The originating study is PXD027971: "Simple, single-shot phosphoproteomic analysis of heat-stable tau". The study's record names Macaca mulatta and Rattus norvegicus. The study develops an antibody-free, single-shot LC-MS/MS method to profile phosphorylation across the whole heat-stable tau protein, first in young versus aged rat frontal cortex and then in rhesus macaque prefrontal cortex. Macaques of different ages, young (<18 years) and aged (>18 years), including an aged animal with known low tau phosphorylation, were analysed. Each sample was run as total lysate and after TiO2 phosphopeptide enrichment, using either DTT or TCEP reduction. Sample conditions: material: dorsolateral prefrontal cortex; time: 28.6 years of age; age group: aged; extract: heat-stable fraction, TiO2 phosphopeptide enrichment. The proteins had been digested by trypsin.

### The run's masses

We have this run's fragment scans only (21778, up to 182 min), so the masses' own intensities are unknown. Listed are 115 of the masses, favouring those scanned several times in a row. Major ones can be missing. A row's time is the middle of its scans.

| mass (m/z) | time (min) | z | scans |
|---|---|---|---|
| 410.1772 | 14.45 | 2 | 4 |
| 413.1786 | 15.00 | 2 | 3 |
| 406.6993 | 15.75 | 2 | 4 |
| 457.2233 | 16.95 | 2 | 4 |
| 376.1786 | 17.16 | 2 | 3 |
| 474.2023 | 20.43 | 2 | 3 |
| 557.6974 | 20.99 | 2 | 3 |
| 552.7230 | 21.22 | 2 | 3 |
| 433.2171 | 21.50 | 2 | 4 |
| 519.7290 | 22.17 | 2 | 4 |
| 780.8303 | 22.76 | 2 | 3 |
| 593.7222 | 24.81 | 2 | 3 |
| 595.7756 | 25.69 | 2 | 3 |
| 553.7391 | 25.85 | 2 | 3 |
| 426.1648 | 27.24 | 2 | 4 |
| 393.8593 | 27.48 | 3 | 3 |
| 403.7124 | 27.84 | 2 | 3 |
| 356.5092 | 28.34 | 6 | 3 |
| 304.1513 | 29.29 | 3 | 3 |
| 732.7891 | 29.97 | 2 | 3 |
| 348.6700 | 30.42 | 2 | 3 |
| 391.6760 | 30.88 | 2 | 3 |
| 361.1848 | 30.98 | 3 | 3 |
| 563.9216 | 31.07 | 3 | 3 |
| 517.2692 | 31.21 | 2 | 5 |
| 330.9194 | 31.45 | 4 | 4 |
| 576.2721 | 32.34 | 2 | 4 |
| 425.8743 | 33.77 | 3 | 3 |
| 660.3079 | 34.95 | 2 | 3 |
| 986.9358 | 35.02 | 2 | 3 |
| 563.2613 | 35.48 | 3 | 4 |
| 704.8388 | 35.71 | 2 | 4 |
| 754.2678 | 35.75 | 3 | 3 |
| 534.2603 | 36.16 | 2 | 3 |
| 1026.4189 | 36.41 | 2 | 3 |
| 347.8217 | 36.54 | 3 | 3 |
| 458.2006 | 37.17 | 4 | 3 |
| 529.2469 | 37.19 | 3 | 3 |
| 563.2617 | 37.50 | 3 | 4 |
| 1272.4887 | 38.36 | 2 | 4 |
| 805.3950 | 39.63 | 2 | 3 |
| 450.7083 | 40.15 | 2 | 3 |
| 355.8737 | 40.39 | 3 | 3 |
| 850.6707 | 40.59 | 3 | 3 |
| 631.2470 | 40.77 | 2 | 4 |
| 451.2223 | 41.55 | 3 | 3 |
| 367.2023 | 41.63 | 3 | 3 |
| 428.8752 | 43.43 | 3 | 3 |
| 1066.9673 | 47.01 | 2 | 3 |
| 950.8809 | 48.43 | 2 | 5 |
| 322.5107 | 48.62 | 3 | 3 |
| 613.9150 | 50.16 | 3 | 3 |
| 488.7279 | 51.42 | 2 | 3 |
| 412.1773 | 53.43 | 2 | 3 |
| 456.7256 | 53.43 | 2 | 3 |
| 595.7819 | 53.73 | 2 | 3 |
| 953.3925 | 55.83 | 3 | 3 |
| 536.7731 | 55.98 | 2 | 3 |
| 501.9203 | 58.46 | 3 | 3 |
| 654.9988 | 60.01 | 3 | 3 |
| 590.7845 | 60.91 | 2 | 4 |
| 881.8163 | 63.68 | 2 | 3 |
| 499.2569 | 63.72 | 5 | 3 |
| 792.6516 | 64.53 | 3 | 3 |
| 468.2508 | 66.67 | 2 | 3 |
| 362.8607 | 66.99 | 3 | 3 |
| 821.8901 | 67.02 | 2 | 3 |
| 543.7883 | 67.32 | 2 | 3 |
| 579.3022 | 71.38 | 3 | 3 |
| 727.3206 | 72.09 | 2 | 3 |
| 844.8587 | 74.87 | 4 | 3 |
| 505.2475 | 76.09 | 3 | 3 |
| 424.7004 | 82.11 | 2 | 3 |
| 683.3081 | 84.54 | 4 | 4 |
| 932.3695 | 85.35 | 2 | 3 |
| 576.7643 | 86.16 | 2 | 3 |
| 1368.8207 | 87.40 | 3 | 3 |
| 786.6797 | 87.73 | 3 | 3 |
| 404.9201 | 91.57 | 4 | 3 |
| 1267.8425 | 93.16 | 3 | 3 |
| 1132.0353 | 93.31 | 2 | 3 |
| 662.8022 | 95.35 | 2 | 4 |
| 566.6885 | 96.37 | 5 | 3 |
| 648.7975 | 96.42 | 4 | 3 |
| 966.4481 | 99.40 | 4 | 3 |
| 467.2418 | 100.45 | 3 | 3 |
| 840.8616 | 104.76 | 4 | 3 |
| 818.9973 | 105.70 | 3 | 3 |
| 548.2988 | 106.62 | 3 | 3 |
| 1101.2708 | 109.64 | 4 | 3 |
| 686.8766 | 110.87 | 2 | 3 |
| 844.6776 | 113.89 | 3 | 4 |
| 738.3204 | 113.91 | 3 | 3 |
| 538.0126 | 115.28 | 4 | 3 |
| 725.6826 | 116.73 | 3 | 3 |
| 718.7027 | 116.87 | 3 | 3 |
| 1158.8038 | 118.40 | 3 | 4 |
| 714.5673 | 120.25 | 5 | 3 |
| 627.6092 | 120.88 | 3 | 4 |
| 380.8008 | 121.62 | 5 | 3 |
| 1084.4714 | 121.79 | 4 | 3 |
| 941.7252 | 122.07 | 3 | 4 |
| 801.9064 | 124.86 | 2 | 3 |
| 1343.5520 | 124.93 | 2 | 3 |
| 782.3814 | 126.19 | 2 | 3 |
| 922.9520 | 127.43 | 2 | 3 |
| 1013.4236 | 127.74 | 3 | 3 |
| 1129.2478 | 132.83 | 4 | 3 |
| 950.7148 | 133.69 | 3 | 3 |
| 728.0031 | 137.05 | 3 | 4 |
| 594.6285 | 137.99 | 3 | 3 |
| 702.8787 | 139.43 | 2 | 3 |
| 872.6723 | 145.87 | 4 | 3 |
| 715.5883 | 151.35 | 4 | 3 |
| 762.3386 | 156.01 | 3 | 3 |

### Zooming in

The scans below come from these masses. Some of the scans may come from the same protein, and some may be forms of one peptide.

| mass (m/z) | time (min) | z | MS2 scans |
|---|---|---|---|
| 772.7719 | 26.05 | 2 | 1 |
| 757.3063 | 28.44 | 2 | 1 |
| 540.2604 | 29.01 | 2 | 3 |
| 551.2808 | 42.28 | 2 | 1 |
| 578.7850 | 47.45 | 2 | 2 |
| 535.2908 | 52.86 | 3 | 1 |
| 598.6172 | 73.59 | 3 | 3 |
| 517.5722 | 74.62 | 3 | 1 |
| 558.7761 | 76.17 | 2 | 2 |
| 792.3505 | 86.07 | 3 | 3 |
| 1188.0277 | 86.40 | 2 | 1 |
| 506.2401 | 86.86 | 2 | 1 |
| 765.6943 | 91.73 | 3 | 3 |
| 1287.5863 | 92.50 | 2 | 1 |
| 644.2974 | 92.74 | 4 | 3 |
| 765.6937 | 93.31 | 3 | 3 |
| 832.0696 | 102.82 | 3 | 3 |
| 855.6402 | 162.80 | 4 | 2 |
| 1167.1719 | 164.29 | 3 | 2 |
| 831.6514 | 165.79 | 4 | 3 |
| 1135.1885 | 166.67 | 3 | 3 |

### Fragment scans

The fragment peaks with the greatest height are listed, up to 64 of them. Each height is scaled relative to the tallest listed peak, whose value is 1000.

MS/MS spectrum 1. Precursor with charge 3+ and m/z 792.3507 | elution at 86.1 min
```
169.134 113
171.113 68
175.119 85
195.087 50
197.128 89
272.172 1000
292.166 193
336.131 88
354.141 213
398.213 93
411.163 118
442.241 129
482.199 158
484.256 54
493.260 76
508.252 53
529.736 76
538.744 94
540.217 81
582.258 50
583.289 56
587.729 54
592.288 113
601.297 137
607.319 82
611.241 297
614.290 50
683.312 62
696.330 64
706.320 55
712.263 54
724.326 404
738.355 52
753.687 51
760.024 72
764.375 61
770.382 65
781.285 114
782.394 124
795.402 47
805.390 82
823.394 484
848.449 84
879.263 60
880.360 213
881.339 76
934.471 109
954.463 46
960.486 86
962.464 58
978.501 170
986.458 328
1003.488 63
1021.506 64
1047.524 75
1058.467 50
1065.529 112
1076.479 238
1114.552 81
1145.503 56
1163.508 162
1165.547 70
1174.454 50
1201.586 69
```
Interpreted peaks: 175.119 -> y1 +R; 272.172 -> y2 +P; 540.217 -> y4 +TS(+79.97); 712.263 -> y6 +GD; 879.263 -> y7 +S(+79.97); 1174.454 -> y10 +PVV; 587.729 -> y10 2+; 354.141 -> b3 +TDH; 411.163 -> b4 +G; 482.199 -> b5 +A; 611.241 -> b6 +E; 724.326 -> b7 +I; 823.394 -> b8 +V; 986.458 -> b9 +Y; 1114.552 -> b10 +K; 1201.586 -> b11 +S; 601.297 -> b11 2+; 442.241 -> y4-H3PO4; 614.290 -> y6-H3PO4; 781.285 -> y7-H3PO4; 880.360 -> y8-H3PO4; 1076.479 -> y10-H3PO4; 538.744 -> y10-H3PO4 2+; 1163.508 -> y11-H3PO4; 582.258 -> y11-H3PO4 2+; 962.464 -> y18-H3PO4 2+; 336.131 -> b3-H2O; 706.320 -> b7-H2O; 805.390 -> b8-H2O; 592.288 -> b11-H2O 2+; 696.330 -> a7; 795.402 -> a8; 169.134 -> PV-CO internal; 195.087 -> HG internal; 197.128 -> PV internal; 292.166 -> YK internal
Peptide matches:
- TDHGAEIVYKSPVVS(+79.97)GDTS(+79.97)PR (prob. 95%)

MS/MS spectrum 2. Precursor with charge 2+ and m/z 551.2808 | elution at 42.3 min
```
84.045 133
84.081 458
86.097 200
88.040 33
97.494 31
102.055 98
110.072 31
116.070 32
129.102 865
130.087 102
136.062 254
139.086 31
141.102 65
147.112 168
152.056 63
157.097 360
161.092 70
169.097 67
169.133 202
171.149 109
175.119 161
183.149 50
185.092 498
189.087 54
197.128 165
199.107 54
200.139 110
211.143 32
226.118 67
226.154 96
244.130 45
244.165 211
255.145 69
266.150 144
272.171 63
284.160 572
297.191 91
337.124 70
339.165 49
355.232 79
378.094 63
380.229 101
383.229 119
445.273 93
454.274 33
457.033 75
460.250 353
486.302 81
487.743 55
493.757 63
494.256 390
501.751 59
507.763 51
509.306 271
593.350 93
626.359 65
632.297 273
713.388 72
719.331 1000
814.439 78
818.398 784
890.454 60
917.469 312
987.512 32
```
Interpreted peaks: 175.119 -> y1 +R; 272.171 -> y2 +P; 460.250 -> y4 +TS; 632.297 -> y6 +GD; 719.331 -> y7 +S; 818.398 -> y8 +V; 917.469 -> y9 +V; 507.763 -> y10 2+ +P; 185.092 -> b2 +SP; 284.160 -> b3 +V; 383.229 -> b4 +V; 255.145 -> y2-NH3; 266.150 -> b3-H2O; 157.097 -> a2; 355.232 -> a4; 161.092 -> TS-CO internal; 169.133 -> PV-CO internal; 189.087 -> TS internal; 197.128 -> PV internal; 226.118 -> VSG-H2O internal; 244.130 -> VSG internal; 88.040 -> immonium D
Peptide matches:
- SPVVSGDTSPR (prob. 99%)

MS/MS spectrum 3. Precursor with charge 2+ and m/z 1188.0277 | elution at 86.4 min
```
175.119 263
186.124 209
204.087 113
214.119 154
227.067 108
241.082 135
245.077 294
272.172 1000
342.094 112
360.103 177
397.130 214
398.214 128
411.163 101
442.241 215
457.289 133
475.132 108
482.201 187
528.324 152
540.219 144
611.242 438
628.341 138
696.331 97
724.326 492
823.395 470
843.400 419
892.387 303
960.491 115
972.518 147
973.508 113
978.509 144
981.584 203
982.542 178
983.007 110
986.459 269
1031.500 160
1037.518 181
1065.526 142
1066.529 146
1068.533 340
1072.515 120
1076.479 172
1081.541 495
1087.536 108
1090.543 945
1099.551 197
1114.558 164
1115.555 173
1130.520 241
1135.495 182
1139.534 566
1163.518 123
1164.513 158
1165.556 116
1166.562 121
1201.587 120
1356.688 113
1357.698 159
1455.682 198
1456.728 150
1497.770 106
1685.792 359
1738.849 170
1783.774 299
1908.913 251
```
Same neutral mass as scan 1, in a different charge state and at about the same time. Recurring here: scan 1's b7, b8, b9, b10, b11, y1, y2 and y4.
Interpreted peaks: 175.119 -> y1 +R; 272.172 -> y2 +P; 540.219 -> y4 +TS(+79.97); 411.163 -> b4; 482.201 -> b5 +A; 611.242 -> b6 +E; 724.326 -> b7 +I; 823.395 -> b8 +V; 986.459 -> b9 +Y; 1114.558 -> b10 +K; 1201.587 -> b11 +S; 442.241 -> y4-H3PO4; 1076.479 -> y10-H3PO4; 1163.518 -> y11-H3PO4; 696.331 -> a7; 1115.555 -> b10 M+1; 1164.513 -> y11-H3PO4 M+1
Peptide matches:
- TDHGAEIVYKSPVVS(+79.97)GDTS(+79.97)PR (prob. 85%)

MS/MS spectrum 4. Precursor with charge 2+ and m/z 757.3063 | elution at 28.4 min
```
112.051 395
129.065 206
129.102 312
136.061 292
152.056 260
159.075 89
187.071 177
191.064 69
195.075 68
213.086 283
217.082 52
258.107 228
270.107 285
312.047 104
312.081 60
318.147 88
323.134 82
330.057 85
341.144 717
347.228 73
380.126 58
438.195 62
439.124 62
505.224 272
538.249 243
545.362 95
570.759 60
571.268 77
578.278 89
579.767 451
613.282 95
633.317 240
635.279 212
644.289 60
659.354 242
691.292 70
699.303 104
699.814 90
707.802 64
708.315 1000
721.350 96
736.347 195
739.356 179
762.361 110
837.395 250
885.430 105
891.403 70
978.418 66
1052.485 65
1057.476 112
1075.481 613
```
Interpreted peaks: -
Peptide matches: no reliable match

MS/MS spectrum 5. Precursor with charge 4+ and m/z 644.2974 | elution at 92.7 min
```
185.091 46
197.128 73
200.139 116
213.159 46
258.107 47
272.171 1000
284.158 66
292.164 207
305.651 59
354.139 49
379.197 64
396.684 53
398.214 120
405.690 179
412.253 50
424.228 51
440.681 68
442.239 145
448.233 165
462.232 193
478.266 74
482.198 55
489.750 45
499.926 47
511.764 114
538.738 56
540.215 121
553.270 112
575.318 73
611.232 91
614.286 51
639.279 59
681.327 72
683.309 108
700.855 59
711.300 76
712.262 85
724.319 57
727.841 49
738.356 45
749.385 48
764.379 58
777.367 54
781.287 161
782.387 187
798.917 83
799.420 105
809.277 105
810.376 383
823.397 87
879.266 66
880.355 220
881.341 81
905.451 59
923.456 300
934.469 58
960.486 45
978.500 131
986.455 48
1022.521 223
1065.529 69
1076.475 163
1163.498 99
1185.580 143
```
Compared with scan 3, this peptide measures about 199.12 Da heavier. Recurring here: scan 3's y2 and y4. Moved by the same mass: scan 3's b5 to 681.327 (b7 here), b6 to 810.376 (b8 here), b7 to 923.456 (b9 here), b8 to 1022.521 (b10 here), b9 to 1185.580 (b11 here).
Interpreted peaks: 272.171 -> y2 +PR; 540.215 -> y4 +TS(+79.97); 712.262 -> y6 +GD; 879.266 -> y7 +S(+79.97); 200.139 -> b2 +AK; 553.270 -> b5 +TDH; 305.651 -> b6 2+ +G; 681.327 -> b7 +A; 810.376 -> b8 +E; 405.690 -> b8 2+; 923.456 -> b9 +I; 462.232 -> b9 2+; 1022.521 -> b10 +V; 511.764 -> b10 2+; 1185.580 -> b11 +Y; 700.855 -> b13 2+ +KS; 749.385 -> b14 2+ +P; 499.926 -> b14 3+; 798.917 -> b15 2+ +V; 442.239 -> y4-H3PO4; 614.286 -> y6-H3PO4; 781.287 -> y7-H3PO4; 880.355 -> y8-H3PO4; 440.681 -> y8-H3PO4 2+; 1076.475 -> y10-H3PO4; 538.738 -> y10-H3PO4 2+; 1163.498 -> y11-H3PO4; 727.841 -> y13-H3PO4 2+; 777.367 -> y14-H3PO4 2+; 284.158 -> b3-NH3; 396.684 -> b8-H2O 2+; 905.451 -> b9-H2O; 185.091 -> SP internal; 197.128 -> PV internal; 213.159 -> IV internal; 258.107 -> GAE internal; 292.164 -> YK internal; 354.139 -> TDH internal; 379.197 -> YKS internal; 412.253 -> KSPV internal; 478.266 -> VYKS internal; 799.420 -> b15 2+ M+1
Peptide matches:
- AKTDHGAEIVYKSPVVS(+79.97)GDTS(+79.97)PR (prob. 95%)

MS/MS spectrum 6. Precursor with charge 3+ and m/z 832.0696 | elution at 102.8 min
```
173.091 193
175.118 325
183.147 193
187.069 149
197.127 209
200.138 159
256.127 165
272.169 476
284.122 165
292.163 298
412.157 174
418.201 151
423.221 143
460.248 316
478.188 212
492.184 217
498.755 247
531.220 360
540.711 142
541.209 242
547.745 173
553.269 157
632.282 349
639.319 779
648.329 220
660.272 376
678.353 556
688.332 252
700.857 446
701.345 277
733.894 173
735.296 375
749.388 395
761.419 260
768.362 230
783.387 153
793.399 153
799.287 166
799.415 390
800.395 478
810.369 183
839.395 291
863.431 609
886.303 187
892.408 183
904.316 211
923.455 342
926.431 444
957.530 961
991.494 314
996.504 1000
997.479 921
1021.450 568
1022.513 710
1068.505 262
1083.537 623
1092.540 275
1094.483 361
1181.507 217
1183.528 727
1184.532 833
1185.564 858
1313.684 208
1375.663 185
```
Relative to scan 5, this peptide measures about 79.97 Da lighter. The peaks in common include that scan's b2, b5, b8, b9, b10, b13 2+, b14 2+ and y2. Moved by the same mass: scan 5's y4 to 460.248, y7 to 799.287.
Interpreted peaks: 175.118 -> y1 +R; 272.169 -> y2 +P; 460.248 -> y4 +TS; 799.287 -> y7 +S(+79.97)GD; 1094.483 -> y10 +PVV; 547.745 -> y10 2+; 1181.507 -> y11 +S; 200.138 -> b2 +AK; 553.269 -> b5 +TDH; 810.369 -> b8 +GAE; 923.455 -> b9 +I; 1022.513 -> b10 +V; 1313.684 -> b12 +YK; 700.857 -> b13 2+ +S; 749.388 -> b14 2+ +P; 1068.505 -> b20 2+; 800.395 -> y8-H3PO4; 996.504 -> y10-H3PO4; 498.755 -> y10-H3PO4 2+; 1083.537 -> y11-H3PO4; 648.329 -> b12-H2O 2+; 799.415 -> parent-H3PO4 3+
Peptide matches:
- AKTDHGAEIVYKSPVVS(+79.97)GDTSPR (prob. 90%)
- AKTDHGAEIVYKSPVVSGDTS(+79.97)PR (prob. 10%)
Localization is not certain.

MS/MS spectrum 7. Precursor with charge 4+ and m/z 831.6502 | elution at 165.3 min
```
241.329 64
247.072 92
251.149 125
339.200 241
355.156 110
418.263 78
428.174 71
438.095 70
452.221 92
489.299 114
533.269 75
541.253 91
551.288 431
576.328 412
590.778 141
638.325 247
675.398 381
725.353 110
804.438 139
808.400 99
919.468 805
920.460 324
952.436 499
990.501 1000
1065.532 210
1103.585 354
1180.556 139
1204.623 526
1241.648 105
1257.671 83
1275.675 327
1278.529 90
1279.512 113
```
Interpreted peaks: 418.263 -> y4; 489.299 -> y5 +A; 576.328 -> y6 +S; 675.398 -> y7 +V; 804.438 -> y8 +E; 919.468 -> y9 +D; 990.501 -> y10 +A; 1103.585 -> y11 +L; 1204.623 -> y12 +T; 1275.675 -> y13 +A; 251.149 -> b2 +HL; 452.221 -> b4 +SN; 551.288 -> b5 +V; 638.325 -> b6 +S; 725.353 -> b7 +S; 1278.529 -> b12; 1257.671 -> y13-H2O; 952.436 -> b10-H3PO4; 1065.532 -> b11-H3PO4; 533.269 -> b11-H3PO4 2+; 1180.556 -> b12-H3PO4; 590.778 -> b12-H3PO4 2+; 247.072 -> DM internal; 339.200 -> PQL internal; 428.174 -> DSPQ internal
Peptide matches:
- HLSNVSST(+79.97)GSIDMVDSPQLATLADEVSASLAK (prob. 40%)
- HLSNVSSTGS(+79.97)IDMVDSPQLATLADEVSASLAK (prob. 35%)
- HLSNVSS(+79.97)TGSIDMVDSPQLATLADEVSASLAK (prob. 20%)
Localization is not certain.

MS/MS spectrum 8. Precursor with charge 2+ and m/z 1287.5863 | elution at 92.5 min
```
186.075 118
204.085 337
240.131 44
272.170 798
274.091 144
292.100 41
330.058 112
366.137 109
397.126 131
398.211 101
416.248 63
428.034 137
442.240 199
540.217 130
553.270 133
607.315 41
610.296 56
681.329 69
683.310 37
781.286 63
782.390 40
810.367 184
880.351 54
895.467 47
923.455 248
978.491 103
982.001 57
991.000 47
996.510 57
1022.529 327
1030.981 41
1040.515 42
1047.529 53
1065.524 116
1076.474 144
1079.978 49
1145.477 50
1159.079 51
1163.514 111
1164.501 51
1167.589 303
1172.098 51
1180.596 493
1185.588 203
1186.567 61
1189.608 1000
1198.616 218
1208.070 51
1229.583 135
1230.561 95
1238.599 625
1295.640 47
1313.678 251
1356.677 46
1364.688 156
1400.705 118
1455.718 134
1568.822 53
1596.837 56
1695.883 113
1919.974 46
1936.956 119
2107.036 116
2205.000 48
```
Same neutral mass as scan 5, at another charge and at about the same time. The peaks in common include scan 5's b5, b7, b8, b9, b10, b11, y2 and y4.
Interpreted peaks: 272.170 -> y2 +PR; 540.217 -> y4 +TS(+79.97); 1079.978 -> y19 2+; 553.270 -> b5; 610.296 -> b6 +G; 681.329 -> b7 +A; 810.367 -> b8 +E; 923.455 -> b9 +I; 1022.529 -> b10 +V; 1185.588 -> b11 +Y; 1313.678 -> b12 +K; 1400.705 -> b13 +S; 1596.837 -> b15 +PV; 1695.883 -> b16 +V; 442.240 -> y4-H3PO4; 781.286 -> y7-H3PO4; 880.351 -> y8-H3PO4; 1076.474 -> y10-H3PO4; 1163.514 -> y11-H3PO4; 1030.981 -> y19-H3PO4 2+; 1167.589 -> b11-H2O; 1936.956 -> b19-H3PO4; 2205.000 -> b21-H3PO4; 1238.599 -> parent-H3PO4 2+
Peptide matches:
- AKTDHGAEIVYKSPVVS(+79.97)GDTS(+79.97)PR (prob. 98%)

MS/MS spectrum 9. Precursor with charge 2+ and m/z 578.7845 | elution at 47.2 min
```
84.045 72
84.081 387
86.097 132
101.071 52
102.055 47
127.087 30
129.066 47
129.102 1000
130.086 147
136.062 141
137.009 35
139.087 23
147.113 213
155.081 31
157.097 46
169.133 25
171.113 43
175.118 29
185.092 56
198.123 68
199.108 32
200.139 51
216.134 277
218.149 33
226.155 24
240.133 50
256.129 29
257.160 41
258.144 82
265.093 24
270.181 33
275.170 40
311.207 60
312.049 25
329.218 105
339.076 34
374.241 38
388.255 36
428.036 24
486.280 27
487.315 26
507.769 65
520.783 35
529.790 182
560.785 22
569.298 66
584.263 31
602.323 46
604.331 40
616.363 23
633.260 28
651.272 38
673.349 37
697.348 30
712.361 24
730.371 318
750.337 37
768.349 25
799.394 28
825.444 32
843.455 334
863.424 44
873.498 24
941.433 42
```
Interpreted peaks: 147.113 -> y1 +K; 374.241 -> y3 +NL; 604.331 -> y5 +TE; 941.433 -> y8 +IGS(+79.97); 216.134 -> b2 +SK; 329.218 -> b3 +I; 129.102 -> y1-H2O; 130.086 -> y1-NH3; 673.349 -> y6-H3PO4; 730.371 -> y7-H3PO4; 843.455 -> y8-H3PO4; 486.280 -> y9-H3PO4 2+; 198.123 -> b2-H2O; 199.108 -> b2-NH3; 311.207 -> b3-H2O; 799.394 -> b8-H3PO4; 529.790 -> parent-H3PO4 2+; 84.045 -> immonium E-H2O; 84.081 -> immonium K-NH3; 86.097 -> immonium L/I; 102.055 -> immonium E
Peptide matches:
- SKIGS(+79.97)TENLK (prob. 95%)

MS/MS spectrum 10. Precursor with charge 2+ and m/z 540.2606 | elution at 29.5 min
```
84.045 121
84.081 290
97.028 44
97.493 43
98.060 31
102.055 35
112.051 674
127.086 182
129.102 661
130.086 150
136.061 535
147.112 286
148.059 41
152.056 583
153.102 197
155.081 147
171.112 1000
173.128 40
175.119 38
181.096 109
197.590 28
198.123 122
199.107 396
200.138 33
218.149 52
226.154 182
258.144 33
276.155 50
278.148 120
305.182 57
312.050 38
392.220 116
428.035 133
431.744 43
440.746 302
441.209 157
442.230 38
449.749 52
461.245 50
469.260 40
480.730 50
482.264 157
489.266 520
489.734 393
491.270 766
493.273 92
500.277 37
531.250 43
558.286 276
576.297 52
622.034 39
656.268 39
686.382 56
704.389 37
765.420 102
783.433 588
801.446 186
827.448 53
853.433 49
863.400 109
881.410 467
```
Interpreted peaks: 147.112 -> y1 +K; 218.149 -> y2 +A; 305.182 -> y3 +S; 489.266 -> y5 +PS; 656.268 -> y6 +S(+79.97); 881.410 -> y8 +PK; 441.209 -> y8 2+; 489.734 -> y9 2+ +P; 199.107 -> b2 +TP; 129.102 -> y1-H2O; 130.086 -> y1-NH3; 200.138 -> y2-H2O; 558.286 -> y6-H3PO4; 686.382 -> y7-H3PO4; 783.433 -> y8-H3PO4; 863.400 -> y8-H2O; 440.746 -> y9-H3PO4 2+; 480.730 -> y9-H2O 2+; 181.096 -> b2-H2O; 278.148 -> b3-H2O; 493.273 -> b5-H3PO4; 171.112 -> a2; 491.270 -> parent-H3PO4 2+; 531.250 -> parent-H2O 2+; 226.154 -> PK internal; 84.081 -> immonium K-NH3
Peptide matches:
- TPPKS(+79.97)PSSAK (prob. 98%)

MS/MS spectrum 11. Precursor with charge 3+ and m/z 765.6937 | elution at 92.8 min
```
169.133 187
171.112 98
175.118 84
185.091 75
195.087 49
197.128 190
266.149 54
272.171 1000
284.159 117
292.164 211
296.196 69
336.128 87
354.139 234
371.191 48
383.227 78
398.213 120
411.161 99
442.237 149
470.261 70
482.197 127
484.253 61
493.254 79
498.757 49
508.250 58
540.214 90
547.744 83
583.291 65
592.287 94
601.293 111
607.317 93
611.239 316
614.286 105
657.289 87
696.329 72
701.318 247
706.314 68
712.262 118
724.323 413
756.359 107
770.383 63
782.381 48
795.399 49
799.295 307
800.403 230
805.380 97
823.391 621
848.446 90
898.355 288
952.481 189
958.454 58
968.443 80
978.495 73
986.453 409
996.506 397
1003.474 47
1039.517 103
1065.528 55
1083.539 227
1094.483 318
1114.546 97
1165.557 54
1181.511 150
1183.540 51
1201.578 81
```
Compared with scan 1, the neutral mass is about 79.97 Da lighter. Shared peaks include scan 1's b9, b10, b11, b11 2+, y1, y2, y4 and y6. Moved by the same mass, divided by the ion's charge: that scan's y7 to 799.295, y10 to 1094.483, y10 2+ to 547.744.
Interpreted peaks: 175.118 -> y1 +R; 272.171 -> y2 +P; 540.214 -> y4 +TS(+79.97); 712.262 -> y6 +GD; 799.295 -> y7 +S; 898.355 -> y8 +V; 1094.483 -> y10 +PV; 547.744 -> y10 2+; 1181.511 -> y11 +S; 354.139 -> b3 +TDH; 411.161 -> b4 +G; 482.197 -> b5 +A; 611.239 -> b6 +E; 724.323 -> b7 +I; 823.391 -> b8 +V; 986.453 -> b9 +Y; 1114.546 -> b10 +K; 1201.578 -> b11 +S; 601.293 -> b11 2+; 442.237 -> y4-H3PO4; 614.286 -> y6-H3PO4; 701.318 -> y7-H3PO4; 996.506 -> y10-H3PO4; 498.757 -> y10-H3PO4 2+; 1083.539 -> y11-H3PO4; 336.128 -> b3-H2O; 706.314 -> b7-H2O; 805.380 -> b8-H2O; 968.443 -> b9-H2O; 592.287 -> b11-H2O 2+; 696.329 -> a7; 795.399 -> a8; 958.454 -> a9; 169.133 -> PV-CO internal; 185.091 -> SP internal; 195.087 -> HG internal; 197.128 -> PV internal; 266.149 -> SPV-H2O internal; 284.159 -> SPV internal; 292.164 -> YK internal; 296.196 -> PVV internal; 371.191 -> GAEI internal; 383.227 -> SPVV internal
Peptide matches:
- TDHGAEIVYKSPVVSGDTS(+79.97)PR (prob. 95%)

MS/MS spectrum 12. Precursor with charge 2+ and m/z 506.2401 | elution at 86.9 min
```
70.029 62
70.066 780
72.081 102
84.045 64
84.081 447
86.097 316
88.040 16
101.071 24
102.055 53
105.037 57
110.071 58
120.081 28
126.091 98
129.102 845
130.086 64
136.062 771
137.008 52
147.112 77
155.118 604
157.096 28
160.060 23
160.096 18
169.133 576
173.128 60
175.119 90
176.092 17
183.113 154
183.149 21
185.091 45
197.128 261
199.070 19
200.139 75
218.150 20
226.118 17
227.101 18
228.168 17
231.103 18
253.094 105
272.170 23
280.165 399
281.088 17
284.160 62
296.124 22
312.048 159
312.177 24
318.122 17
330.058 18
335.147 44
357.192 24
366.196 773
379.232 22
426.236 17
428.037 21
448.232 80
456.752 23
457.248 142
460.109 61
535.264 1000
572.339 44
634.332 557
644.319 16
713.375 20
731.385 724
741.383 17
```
Interpreted peaks: 175.119 -> y1 +R; 335.147 -> y2 +C(+57.02); 448.232 -> y3 +I; 535.264 -> y4 +S; 634.332 -> y5 +V; 731.385 -> y6 +P; 366.196 -> y6 2+; 281.088 -> b2 +S(+79.97)L; 318.122 -> y2-NH3; 713.375 -> y6-H2O; 357.192 -> y6-H2O 2+; 183.113 -> b2-H3PO4; 280.165 -> b3-H3PO4; 379.232 -> b4-H3PO4; 253.094 -> a2; 457.248 -> parent-H3PO4 2+; 169.133 -> PV-CO internal; 197.128 -> PV internal; 284.160 -> PVS internal; 70.066 -> immonium P; 72.081 -> immonium V; 86.097 -> immonium L/I
Peptide matches:
- S(+79.97)LPVSIC(+57.02)R (prob. 99%)

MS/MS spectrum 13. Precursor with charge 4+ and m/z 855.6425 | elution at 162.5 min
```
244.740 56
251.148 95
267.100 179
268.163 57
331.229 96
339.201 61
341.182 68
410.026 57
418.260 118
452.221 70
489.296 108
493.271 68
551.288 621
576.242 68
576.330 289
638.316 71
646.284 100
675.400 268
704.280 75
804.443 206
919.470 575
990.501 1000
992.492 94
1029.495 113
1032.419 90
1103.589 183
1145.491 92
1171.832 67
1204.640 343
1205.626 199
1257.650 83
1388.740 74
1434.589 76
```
Interpreted peaks: 331.229 -> y3 +LAK; 418.260 -> y4 +S; 489.296 -> y5 +A; 576.330 -> y6 +S; 675.400 -> y7 +V; 804.443 -> y8 +E; 919.470 -> y9 +D; 990.501 -> y10 +A; 1103.589 -> y11 +L; 1204.640 -> y12 +T; 1388.740 -> y14 +LA; 251.148 -> b2 +HL; 452.221 -> b4 +SN; 551.288 -> b5 +V; 638.316 -> b6 +S; 1257.650 -> y13-H2O; 1032.419 -> b10-H3PO4; 1145.491 -> b11-H3PO4; 704.280 -> b13-H3PO4 2+; 339.201 -> PQL internal
Peptide matches:
- HLSNVSS(+79.97)TGS(+79.97)IDM(+15.99)VDSPQLATLADEVSASLAK (prob. 25%)
- HLSNVSS(+79.97)T(+79.97)GSIDM(+15.99)VDSPQLATLADEVSASLAK (prob. 15%)
- HLSNVSS(+79.97)TGSIDM(+15.99)VDS(+79.97)PQLATLADEVSASLAK (prob. 10%)
- HLSNVSST(+79.97)GS(+79.97)IDM(+15.99)VDSPQLATLADEVSASLAK (prob. 10%)
Localization is not certain.

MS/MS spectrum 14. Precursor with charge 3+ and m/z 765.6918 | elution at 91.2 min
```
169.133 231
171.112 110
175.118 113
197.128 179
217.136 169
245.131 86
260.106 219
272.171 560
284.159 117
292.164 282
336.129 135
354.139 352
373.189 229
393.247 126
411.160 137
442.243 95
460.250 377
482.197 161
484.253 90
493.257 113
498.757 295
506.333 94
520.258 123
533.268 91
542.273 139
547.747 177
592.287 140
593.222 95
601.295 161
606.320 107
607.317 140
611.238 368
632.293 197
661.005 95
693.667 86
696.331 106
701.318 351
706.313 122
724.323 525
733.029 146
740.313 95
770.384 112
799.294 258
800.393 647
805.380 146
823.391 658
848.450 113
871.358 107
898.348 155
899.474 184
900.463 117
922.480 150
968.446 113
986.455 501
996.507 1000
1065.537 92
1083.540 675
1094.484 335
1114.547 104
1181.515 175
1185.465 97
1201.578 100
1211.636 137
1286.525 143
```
Same precursor as scan 11, but 2 min earlier. A modification may sit on another residue here, which would move the fragments between the two sites. The peaks in common include that scan's b11, b11 2+, y1, y2, y7, y10, y10 2+ and y11.
Interpreted peaks: 175.118 -> y1 +R; 272.171 -> y2 +P; 460.250 -> y4 +TS; 632.293 -> y6 +GD; 799.294 -> y7 +S(+79.97); 1094.484 -> y10 +PVV; 547.747 -> y10 2+; 1181.515 -> y11 +S; 693.667 -> y19 3+; 354.139 -> b3 +TDH; 411.160 -> b4 +G; 482.197 -> b5 +A; 611.238 -> b6 +E; 724.323 -> b7 +I; 823.391 -> b8 +V; 986.455 -> b9 +Y; 1114.547 -> b10 +K; 1201.578 -> b11 +S; 601.295 -> b11 2+; 442.243 -> y4-H2O; 701.318 -> y7-H3PO4; 800.393 -> y8-H3PO4; 996.507 -> y10-H3PO4; 498.757 -> y10-H3PO4 2+; 1083.540 -> y11-H3PO4; 542.273 -> y11-H3PO4 2+; 1211.636 -> y12-H3PO4; 606.320 -> y12-H3PO4 2+; 922.480 -> y18-H3PO4 2+; 336.129 -> b3-H2O; 706.313 -> b7-H2O; 805.380 -> b8-H2O; 968.446 -> b9-H2O; 592.287 -> b11-H2O 2+; 696.331 -> a7; 733.029 -> parent-H3PO4 3+; 169.133 -> PV-CO internal; 197.128 -> PV internal; 284.159 -> SPV internal; 292.164 -> YK internal
Peptide matches:
- TDHGAEIVYKSPVVS(+79.97)GDTSPR (prob. 95%)

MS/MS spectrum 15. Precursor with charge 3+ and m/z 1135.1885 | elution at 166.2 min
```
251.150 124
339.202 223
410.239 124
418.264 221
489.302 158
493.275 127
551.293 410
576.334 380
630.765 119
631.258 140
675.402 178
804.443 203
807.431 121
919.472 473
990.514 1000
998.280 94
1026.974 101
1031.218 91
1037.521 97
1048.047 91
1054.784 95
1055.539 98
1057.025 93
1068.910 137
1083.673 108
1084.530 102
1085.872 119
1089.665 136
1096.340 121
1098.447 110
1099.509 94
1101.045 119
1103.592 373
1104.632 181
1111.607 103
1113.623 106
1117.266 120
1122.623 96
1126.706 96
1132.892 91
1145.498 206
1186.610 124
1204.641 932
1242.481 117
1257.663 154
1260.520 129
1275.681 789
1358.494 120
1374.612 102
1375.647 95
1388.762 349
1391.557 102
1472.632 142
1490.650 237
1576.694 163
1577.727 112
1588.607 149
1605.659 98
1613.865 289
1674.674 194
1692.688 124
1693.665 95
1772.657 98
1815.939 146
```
Interpreted peaks: 418.264 -> y4; 489.302 -> y5 +A; 576.334 -> y6 +S; 675.402 -> y7 +V; 804.443 -> y8 +E; 919.472 -> y9 +D; 990.514 -> y10 +A; 1103.592 -> y11 +L; 1204.641 -> y12 +T; 1275.681 -> y13 +A; 1388.762 -> y14 +L; 1613.865 -> y16 +PQ; 1815.939 -> y18 +DS; 251.150 -> b2 +HL; 551.293 -> b5 +SNV; 1358.494 -> b12; 1588.607 -> b14 +MV; 1257.663 -> y13-H2O; 1374.612 -> y26-H2O 2+; 1145.498 -> b11-H3PO4; 1260.520 -> b12-H3PO4; 630.765 -> b12-H3PO4 2+; 1391.557 -> b13-H3PO4; 1605.659 -> b15-H3PO4; 1692.688 -> b16-H3PO4; 1772.657 -> b16-H2O; 339.202 -> PQL internal; 410.239 -> PQLA internal
Peptide matches:
- HLSNVSS(+79.97)TGS(+79.97)IDMVDSPQLATLADEVSASLAK (prob. 20%)
- HLSNVS(+79.97)STGS(+79.97)IDMVDSPQLATLADEVSASLAK (prob. 15%)
- HLSNVS(+79.97)S(+79.97)TGSIDMVDSPQLATLADEVSASLAK (prob. 15%)
- HLS(+79.97)NVSSTGS(+79.97)IDMVDSPQLATLADEVSASLAK (prob. 10%)
Localization is not certain.

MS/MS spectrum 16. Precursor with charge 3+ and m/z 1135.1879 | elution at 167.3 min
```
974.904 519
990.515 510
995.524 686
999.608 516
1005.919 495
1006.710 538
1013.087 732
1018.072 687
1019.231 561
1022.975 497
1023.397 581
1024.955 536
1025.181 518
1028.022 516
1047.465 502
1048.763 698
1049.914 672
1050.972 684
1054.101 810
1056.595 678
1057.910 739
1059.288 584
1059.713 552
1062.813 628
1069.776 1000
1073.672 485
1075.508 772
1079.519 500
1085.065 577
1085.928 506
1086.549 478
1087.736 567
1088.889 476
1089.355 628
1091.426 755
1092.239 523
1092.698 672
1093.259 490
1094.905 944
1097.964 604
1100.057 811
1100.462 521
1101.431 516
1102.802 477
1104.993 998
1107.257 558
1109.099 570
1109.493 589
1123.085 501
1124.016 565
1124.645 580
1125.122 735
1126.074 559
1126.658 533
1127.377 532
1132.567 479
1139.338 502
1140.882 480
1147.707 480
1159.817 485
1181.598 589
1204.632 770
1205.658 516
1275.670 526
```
Interpreted peaks: 990.515 -> y10; 1204.632 -> y12 +TL; 1275.670 -> y13 +A; 1100.462 -> b20 2+; 1086.549 -> y11-NH3
Peptide matches:
- HLSNVS(+79.97)STGSIDMVDS(+79.97)PQLATLADEVSASLAK (prob. 10%)
- HLSNVSS(+79.97)TGSIDMVDS(+79.97)PQLATLADEVSASLAK (prob. 10%)
- HLSNVSSTGS(+79.97)IDMVDS(+79.97)PQLATLADEVSASLAK (prob. 5%)
- HLS(+79.97)NVSSTGSIDMVDS(+79.97)PQLATLADEVSASLAK (prob. 5%)
Localization is not certain.

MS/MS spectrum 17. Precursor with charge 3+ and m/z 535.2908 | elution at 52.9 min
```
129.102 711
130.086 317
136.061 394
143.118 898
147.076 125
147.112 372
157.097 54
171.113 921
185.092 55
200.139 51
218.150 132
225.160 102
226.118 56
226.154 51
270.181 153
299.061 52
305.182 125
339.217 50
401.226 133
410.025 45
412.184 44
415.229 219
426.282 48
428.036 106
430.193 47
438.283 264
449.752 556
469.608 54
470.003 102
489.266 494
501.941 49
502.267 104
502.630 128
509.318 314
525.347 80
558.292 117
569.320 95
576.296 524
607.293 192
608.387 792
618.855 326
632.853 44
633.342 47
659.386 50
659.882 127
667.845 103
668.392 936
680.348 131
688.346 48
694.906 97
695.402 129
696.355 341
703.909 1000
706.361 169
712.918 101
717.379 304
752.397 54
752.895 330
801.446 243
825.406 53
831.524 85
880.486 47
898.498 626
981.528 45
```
Against scan 10, this peptide measures about 524.34 Da heavier. Shared peaks include that scan's y1, y2, y3 and y5.
Interpreted peaks: 147.112 -> y1 +K; 218.150 -> y2 +A; 305.182 -> y3 +S; 489.266 -> y5 +PS; 576.296 -> y6 +S; 801.446 -> y8 +PK; 401.226 -> y8 2+; 898.498 -> y9 +P; 449.752 -> y9 2+; 667.845 -> y12 2+ +VRT(+79.97); 717.379 -> y13 2+ +V; 752.895 -> y14 2+ +A; 502.267 -> y14 3+; 171.113 -> b2 +VA; 270.181 -> b3 +V; 525.347 -> b5 +VR; 706.361 -> b6 +T(+79.97); 129.102 -> y1-H2O; 130.086 -> y1-NH3; 200.139 -> y2-H2O; 880.486 -> y9-H2O; 981.528 -> y10-H3PO4; 569.320 -> y11-H3PO4 2+; 618.855 -> y12-H3PO4 2+; 668.392 -> y13-H3PO4 2+; 703.909 -> y14-H3PO4 2+; 608.387 -> b6-H3PO4; 688.346 -> b6-H2O; 509.318 -> b10-H3PO4 2+; 143.118 -> a2; 502.630 -> parent-H3PO4 3+; 157.097 -> SP-CO internal; 185.092 -> SP internal; 226.154 -> PK internal; 426.282 -> AVVR internal
Peptide matches:
- VAVVRT(+79.97)PPKSPSSAK (prob. 99%)

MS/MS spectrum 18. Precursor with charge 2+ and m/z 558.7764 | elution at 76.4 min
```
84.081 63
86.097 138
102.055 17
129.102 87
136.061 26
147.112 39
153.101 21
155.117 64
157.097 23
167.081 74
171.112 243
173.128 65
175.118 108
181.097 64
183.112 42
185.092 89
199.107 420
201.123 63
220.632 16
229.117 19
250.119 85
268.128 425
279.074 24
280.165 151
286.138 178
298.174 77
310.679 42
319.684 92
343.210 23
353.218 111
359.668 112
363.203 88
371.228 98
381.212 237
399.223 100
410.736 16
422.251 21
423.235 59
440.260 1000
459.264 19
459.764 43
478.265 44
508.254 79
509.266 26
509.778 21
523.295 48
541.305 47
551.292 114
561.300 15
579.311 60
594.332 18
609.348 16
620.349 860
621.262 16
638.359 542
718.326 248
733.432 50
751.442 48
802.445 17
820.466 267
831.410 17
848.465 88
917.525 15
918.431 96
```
Interpreted peaks: 175.118 -> y1 +R; 343.210 -> y3 +PA; 440.260 -> y4 +P; 718.326 -> y6 +PT(+79.97); 359.668 -> y6 2+; 831.410 -> y7 +L; 508.254 -> y9 2+ +PS; 199.107 -> b2 +TP; 286.138 -> b3 +S; 399.223 -> b4 +L; 422.251 -> y4-H2O; 423.235 -> y4-NH3; 523.295 -> y5-H3PO4; 620.349 -> y6-H3PO4; 310.679 -> y6-H3PO4 2+; 733.432 -> y7-H3PO4; 820.466 -> y8-H3PO4; 410.736 -> y8-H3PO4 2+; 917.525 -> y9-H3PO4; 459.264 -> y9-H3PO4 2+; 181.097 -> b2-H2O; 268.128 -> b3-H2O; 381.212 -> b4-H2O; 478.265 -> b5-H2O; 579.311 -> b6-H3PO4; 171.112 -> a2; 371.228 -> a4; 157.097 -> PS-CO internal; 167.081 -> PS-H2O internal; 173.128 -> SL-CO internal; 183.112 -> SL-H2O internal; 185.092 -> PS internal; 201.123 -> SL internal; 279.074 -> PT(+79.97) internal; 280.165 -> PSL-H2O internal; 298.174 -> PSL internal; 86.097 -> immonium L/I
Peptide matches:
- TPSLPT(+79.97)PPAR (prob. 99%)

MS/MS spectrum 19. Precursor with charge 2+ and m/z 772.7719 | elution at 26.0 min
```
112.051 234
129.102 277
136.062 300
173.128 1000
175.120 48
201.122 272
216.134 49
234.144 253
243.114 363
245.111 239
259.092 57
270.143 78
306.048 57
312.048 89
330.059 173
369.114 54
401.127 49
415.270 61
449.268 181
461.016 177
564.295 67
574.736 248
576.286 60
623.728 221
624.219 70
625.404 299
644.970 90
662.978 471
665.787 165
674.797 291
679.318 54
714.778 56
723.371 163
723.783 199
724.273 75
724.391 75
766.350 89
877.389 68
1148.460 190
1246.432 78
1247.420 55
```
Interpreted peaks: 234.144 -> y2 +SK; 449.268 -> y4 +SK; 564.295 -> y5 +D; 679.318 -> y6 +D; 766.350 -> y7 +S; 201.122 -> b2 +SL; 129.102 -> y1-H2O; 216.134 -> y2-H2O; 877.389 -> y8-H2O; 1246.432 -> y11-H3PO4; 623.728 -> y11-H3PO4 2+; 270.143 -> b3-H3PO4; 173.128 -> a2; 723.783 -> parent-H3PO4 2+
Peptide matches:
- SLS(+79.97)DS(+79.97)ESDDSKSK (prob. 90%)
- SLS(+79.97)DSES(+79.97)DDSKSK (prob. 5%)
Localization is not certain.

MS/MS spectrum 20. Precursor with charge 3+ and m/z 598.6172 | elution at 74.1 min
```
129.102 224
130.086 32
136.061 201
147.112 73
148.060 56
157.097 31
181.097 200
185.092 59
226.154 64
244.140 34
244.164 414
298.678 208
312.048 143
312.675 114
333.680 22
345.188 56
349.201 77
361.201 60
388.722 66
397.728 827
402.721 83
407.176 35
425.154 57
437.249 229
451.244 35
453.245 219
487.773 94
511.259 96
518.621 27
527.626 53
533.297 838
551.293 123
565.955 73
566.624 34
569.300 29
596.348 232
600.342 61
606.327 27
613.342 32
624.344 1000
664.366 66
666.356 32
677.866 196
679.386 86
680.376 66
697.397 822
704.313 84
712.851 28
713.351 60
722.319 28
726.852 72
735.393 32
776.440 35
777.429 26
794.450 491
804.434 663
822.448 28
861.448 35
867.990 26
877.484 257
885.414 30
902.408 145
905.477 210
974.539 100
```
Interpreted peaks: 147.112 -> y1 +K; 244.164 -> y2 +P; 600.342 -> y5 +ARE; 697.397 -> y6 +P; 349.201 -> y6 2+; 794.450 -> y7 +P; 397.728 -> y7 2+; 244.140 -> b2 +SR; 345.188 -> b3 +T; 722.319 -> b6 +PS(+79.97)L; 129.102 -> y1-H2O; 130.086 -> y1-NH3; 226.154 -> y2-H2O; 679.386 -> y6-H2O; 680.376 -> y6-NH3; 776.440 -> y7-H2O; 777.429 -> y7-NH3; 388.722 -> y7-H2O 2+; 877.484 -> y8-H3PO4; 974.539 -> y9-H3PO4; 487.773 -> y9-H3PO4 2+; 511.259 -> b5-H3PO4; 624.344 -> b6-H3PO4; 704.313 -> b6-H2O; 312.675 -> b6-H3PO4 2+; 361.201 -> b7-H3PO4 2+; 902.408 -> b8-H3PO4; 726.852 -> b13-H3PO4 2+; 565.955 -> parent-H3PO4 3+; 551.293 -> PPARE internal
Peptide matches:
- SRTPS(+79.97)LPT(+79.97)PPAREPK (prob. 50%)
- SRT(+79.97)PSLPT(+79.97)PPAREPK (prob. 25%)
- S(+79.97)RTPSLPT(+79.97)PPAREPK (prob. 20%)
Localization is not certain.

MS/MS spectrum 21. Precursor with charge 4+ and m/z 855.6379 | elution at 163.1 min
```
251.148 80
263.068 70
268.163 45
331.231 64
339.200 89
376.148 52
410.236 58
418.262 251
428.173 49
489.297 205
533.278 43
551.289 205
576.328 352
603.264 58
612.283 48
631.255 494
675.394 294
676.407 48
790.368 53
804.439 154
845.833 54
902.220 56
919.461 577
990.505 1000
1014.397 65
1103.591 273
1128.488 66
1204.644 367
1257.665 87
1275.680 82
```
Interpreted peaks: 331.231 -> y3 +LAK; 418.262 -> y4 +S; 489.297 -> y5 +A; 576.328 -> y6 +S; 675.394 -> y7 +V; 804.439 -> y8 +E; 919.461 -> y9 +D; 990.505 -> y10 +A; 1103.591 -> y11 +L; 1204.644 -> y12 +T; 1275.680 -> y13 +A; 251.148 -> b2 +HL; 551.289 -> b5 +SNV; 1257.665 -> y13-H2O; 533.278 -> b5-H2O; 631.255 -> b12-NH3 2+; 263.068 -> DM(+15.99) internal; 339.200 -> PQL internal; 376.148 -> IDM(+15.99) internal; 410.236 -> PQLA internal
Peptide matches:
- HLSNVSSTGS(+79.97)IDM(+15.99)VDS(+79.97)PQLATLADEVSASLAK (prob. 15%)
- HLSNVSS(+79.97)TGSIDM(+15.99)VDS(+79.97)PQLATLADEVSASLAK (prob. 15%)
- HLSNVS(+79.97)STGSIDM(+15.99)VDS(+79.97)PQLATLADEVSASLAK (prob. 10%)
- HLS(+79.97)NVSSTGSIDM(+15.99)VDS(+79.97)PQLATLADEVSASLAK (prob. 10%)
Localization is not certain.

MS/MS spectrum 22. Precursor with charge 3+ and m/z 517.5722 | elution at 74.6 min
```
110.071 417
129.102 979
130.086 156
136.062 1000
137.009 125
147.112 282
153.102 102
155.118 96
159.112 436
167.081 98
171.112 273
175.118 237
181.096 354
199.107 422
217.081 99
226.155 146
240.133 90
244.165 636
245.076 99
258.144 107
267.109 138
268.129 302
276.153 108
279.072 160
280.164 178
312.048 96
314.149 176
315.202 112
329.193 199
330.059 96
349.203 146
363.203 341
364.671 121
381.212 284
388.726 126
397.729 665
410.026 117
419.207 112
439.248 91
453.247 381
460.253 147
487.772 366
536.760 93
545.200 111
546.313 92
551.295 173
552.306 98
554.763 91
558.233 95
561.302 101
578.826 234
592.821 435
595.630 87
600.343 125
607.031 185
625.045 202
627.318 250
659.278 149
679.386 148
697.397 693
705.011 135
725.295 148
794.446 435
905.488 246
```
Interpreted peaks: 147.112 -> y1 +K; 244.165 -> y2 +P; 600.343 -> y5 +ARE; 697.397 -> y6 +P; 349.203 -> y6 2+; 794.446 -> y7 +P; 397.729 -> y7 2+; 536.760 -> y9 2+ +PT(+79.97); 279.072 -> b2 +T(+79.97)P; 129.102 -> y1-H2O; 130.086 -> y1-NH3; 226.155 -> y2-H2O; 679.386 -> y6-H2O; 388.726 -> y7-H2O 2+; 439.248 -> y8-H3PO4 2+; 487.772 -> y9-H3PO4 2+; 181.096 -> b2-H3PO4; 268.129 -> b3-H3PO4; 381.212 -> b4-H3PO4; 558.233 -> b5-H2O; 659.278 -> b6-H3PO4; 551.295 -> PPARE internal
Peptide matches:
- T(+79.97)PSLPT(+79.97)PPAREPK (prob. 80%)
- TPS(+79.97)LPT(+79.97)PPAREPK (prob. 20%)
Localization is not certain.

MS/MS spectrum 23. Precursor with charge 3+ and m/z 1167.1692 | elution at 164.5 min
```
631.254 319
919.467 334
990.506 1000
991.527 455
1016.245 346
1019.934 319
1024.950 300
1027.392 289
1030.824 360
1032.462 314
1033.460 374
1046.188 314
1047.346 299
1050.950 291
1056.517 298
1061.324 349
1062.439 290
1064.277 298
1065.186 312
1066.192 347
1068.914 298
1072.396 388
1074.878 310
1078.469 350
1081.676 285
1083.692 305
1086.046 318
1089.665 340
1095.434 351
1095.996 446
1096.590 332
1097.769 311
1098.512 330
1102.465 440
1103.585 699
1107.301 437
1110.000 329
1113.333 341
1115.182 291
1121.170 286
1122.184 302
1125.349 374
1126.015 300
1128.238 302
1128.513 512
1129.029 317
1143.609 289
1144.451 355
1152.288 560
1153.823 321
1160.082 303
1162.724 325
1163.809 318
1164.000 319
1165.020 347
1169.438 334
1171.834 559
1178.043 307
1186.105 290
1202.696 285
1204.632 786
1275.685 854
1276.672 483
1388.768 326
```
Interpreted peaks: 919.467 -> y9; 990.506 -> y10 +A; 1103.585 -> y11 +L; 1204.632 -> y12 +T; 1275.685 -> y13 +A; 1388.768 -> y14 +L; 1129.029 -> y21 2+; 631.254 -> b5; 1047.346 -> b18-H2O 2+
Peptide matches:
- HLS(+79.97)NVSSTGS(+79.97)IDM(+15.99)VDS(+79.97)PQLATLADEVSASLAK (prob. 20%)
- HLS(+79.97)NVSS(+79.97)TGSIDM(+15.99)VDS(+79.97)PQLATLADEVSASLAK (prob. 15%)
- HLS(+79.97)NVS(+79.97)STGSIDM(+15.99)VDS(+79.97)PQLATLADEVSASLAK (prob. 10%)
- HLS(+79.97)NVSST(+79.97)GSIDM(+15.99)VDS(+79.97)PQLATLADEVSASLAK (prob. 5%)
Localization is not certain.

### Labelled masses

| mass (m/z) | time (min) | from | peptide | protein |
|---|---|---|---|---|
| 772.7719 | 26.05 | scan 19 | SLS(+79.97)DS(+79.97)ESDDSKSK (site uncertain) | CBX3 |
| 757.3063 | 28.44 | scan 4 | unassigned | - |
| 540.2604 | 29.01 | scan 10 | TPPKS(+79.97)PSSAK | MAPT |
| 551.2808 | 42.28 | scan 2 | SPVVSGDTSPR | MAPT |
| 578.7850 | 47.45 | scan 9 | SKIGS(+79.97)TENLK | MAPT |
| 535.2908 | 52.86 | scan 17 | VAVVRT(+79.97)PPKSPSSAK | MAPT |
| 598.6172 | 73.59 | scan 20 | SRTPS(+79.97)LPT(+79.97)PPAREPK (site uncertain) | MAPT |
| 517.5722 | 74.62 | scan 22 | T(+79.97)PSLPT(+79.97)PPAREPK (site uncertain) | MAPT |
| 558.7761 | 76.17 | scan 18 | TPSLPT(+79.97)PPAR | MAPT |
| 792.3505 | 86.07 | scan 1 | TDHGAEIVYKSPVVS(+79.97)GDTS(+79.97)PR | MAPT |
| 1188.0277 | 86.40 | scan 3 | TDHGAEIVYKSPVVS(+79.97)GDTS(+79.97)PR | MAPT |
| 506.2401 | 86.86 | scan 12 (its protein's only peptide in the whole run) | S(+79.97)LPVSIC(+57.02)R | SASH1 (rests on one peptide) |
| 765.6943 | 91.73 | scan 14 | TDHGAEIVYKSPVVS(+79.97)GDTSPR | MAPT |
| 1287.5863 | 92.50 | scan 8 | AKTDHGAEIVYKSPVVS(+79.97)GDTS(+79.97)PR | MAPT |
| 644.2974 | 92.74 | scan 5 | AKTDHGAEIVYKSPVVS(+79.97)GDTS(+79.97)PR | MAPT |
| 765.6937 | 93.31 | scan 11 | TDHGAEIVYKSPVVSGDTS(+79.97)PR | MAPT |
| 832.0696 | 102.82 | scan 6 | AKTDHGAEIVYKSPVVS(+79.97)GDTSPR (site uncertain) | MAPT |
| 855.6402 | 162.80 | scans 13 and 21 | HLSNVSS(+79.97)TGS(+79.97)IDM(+15.99)VDSPQLATLADEVSASLAK (only a guess) | MAPT, if the peptide is right |
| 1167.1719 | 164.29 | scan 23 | HLS(+79.97)NVSSTGS(+79.97)IDM(+15.99)VDS(+79.97)PQLATLADEVSASLAK (only a guess) | MAPT, if the peptide is right |
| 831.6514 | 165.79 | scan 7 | HLSNVSST(+79.97)GSIDMVDSPQLATLADEVSASLAK (site uncertain) | MAPT |
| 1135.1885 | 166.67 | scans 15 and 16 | HLSNVSS(+79.97)TGS(+79.97)IDMVDSPQLATLADEVSASLAK (only a guess) | MAPT, if the peptide is right |

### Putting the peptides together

- Scans 1, 2, 3, 5, 6, 7, 8, 9, 10, 11, 14, 17, 18, 20 and 22: 10 peptides of Microtubule-associated protein tau (MAPT, P57786). These scans cover residues 228-242, 244-258, 276-285 and 402-456 of its 459 residues. Scans 13, 15, 16, 21 and 23 may belong here too.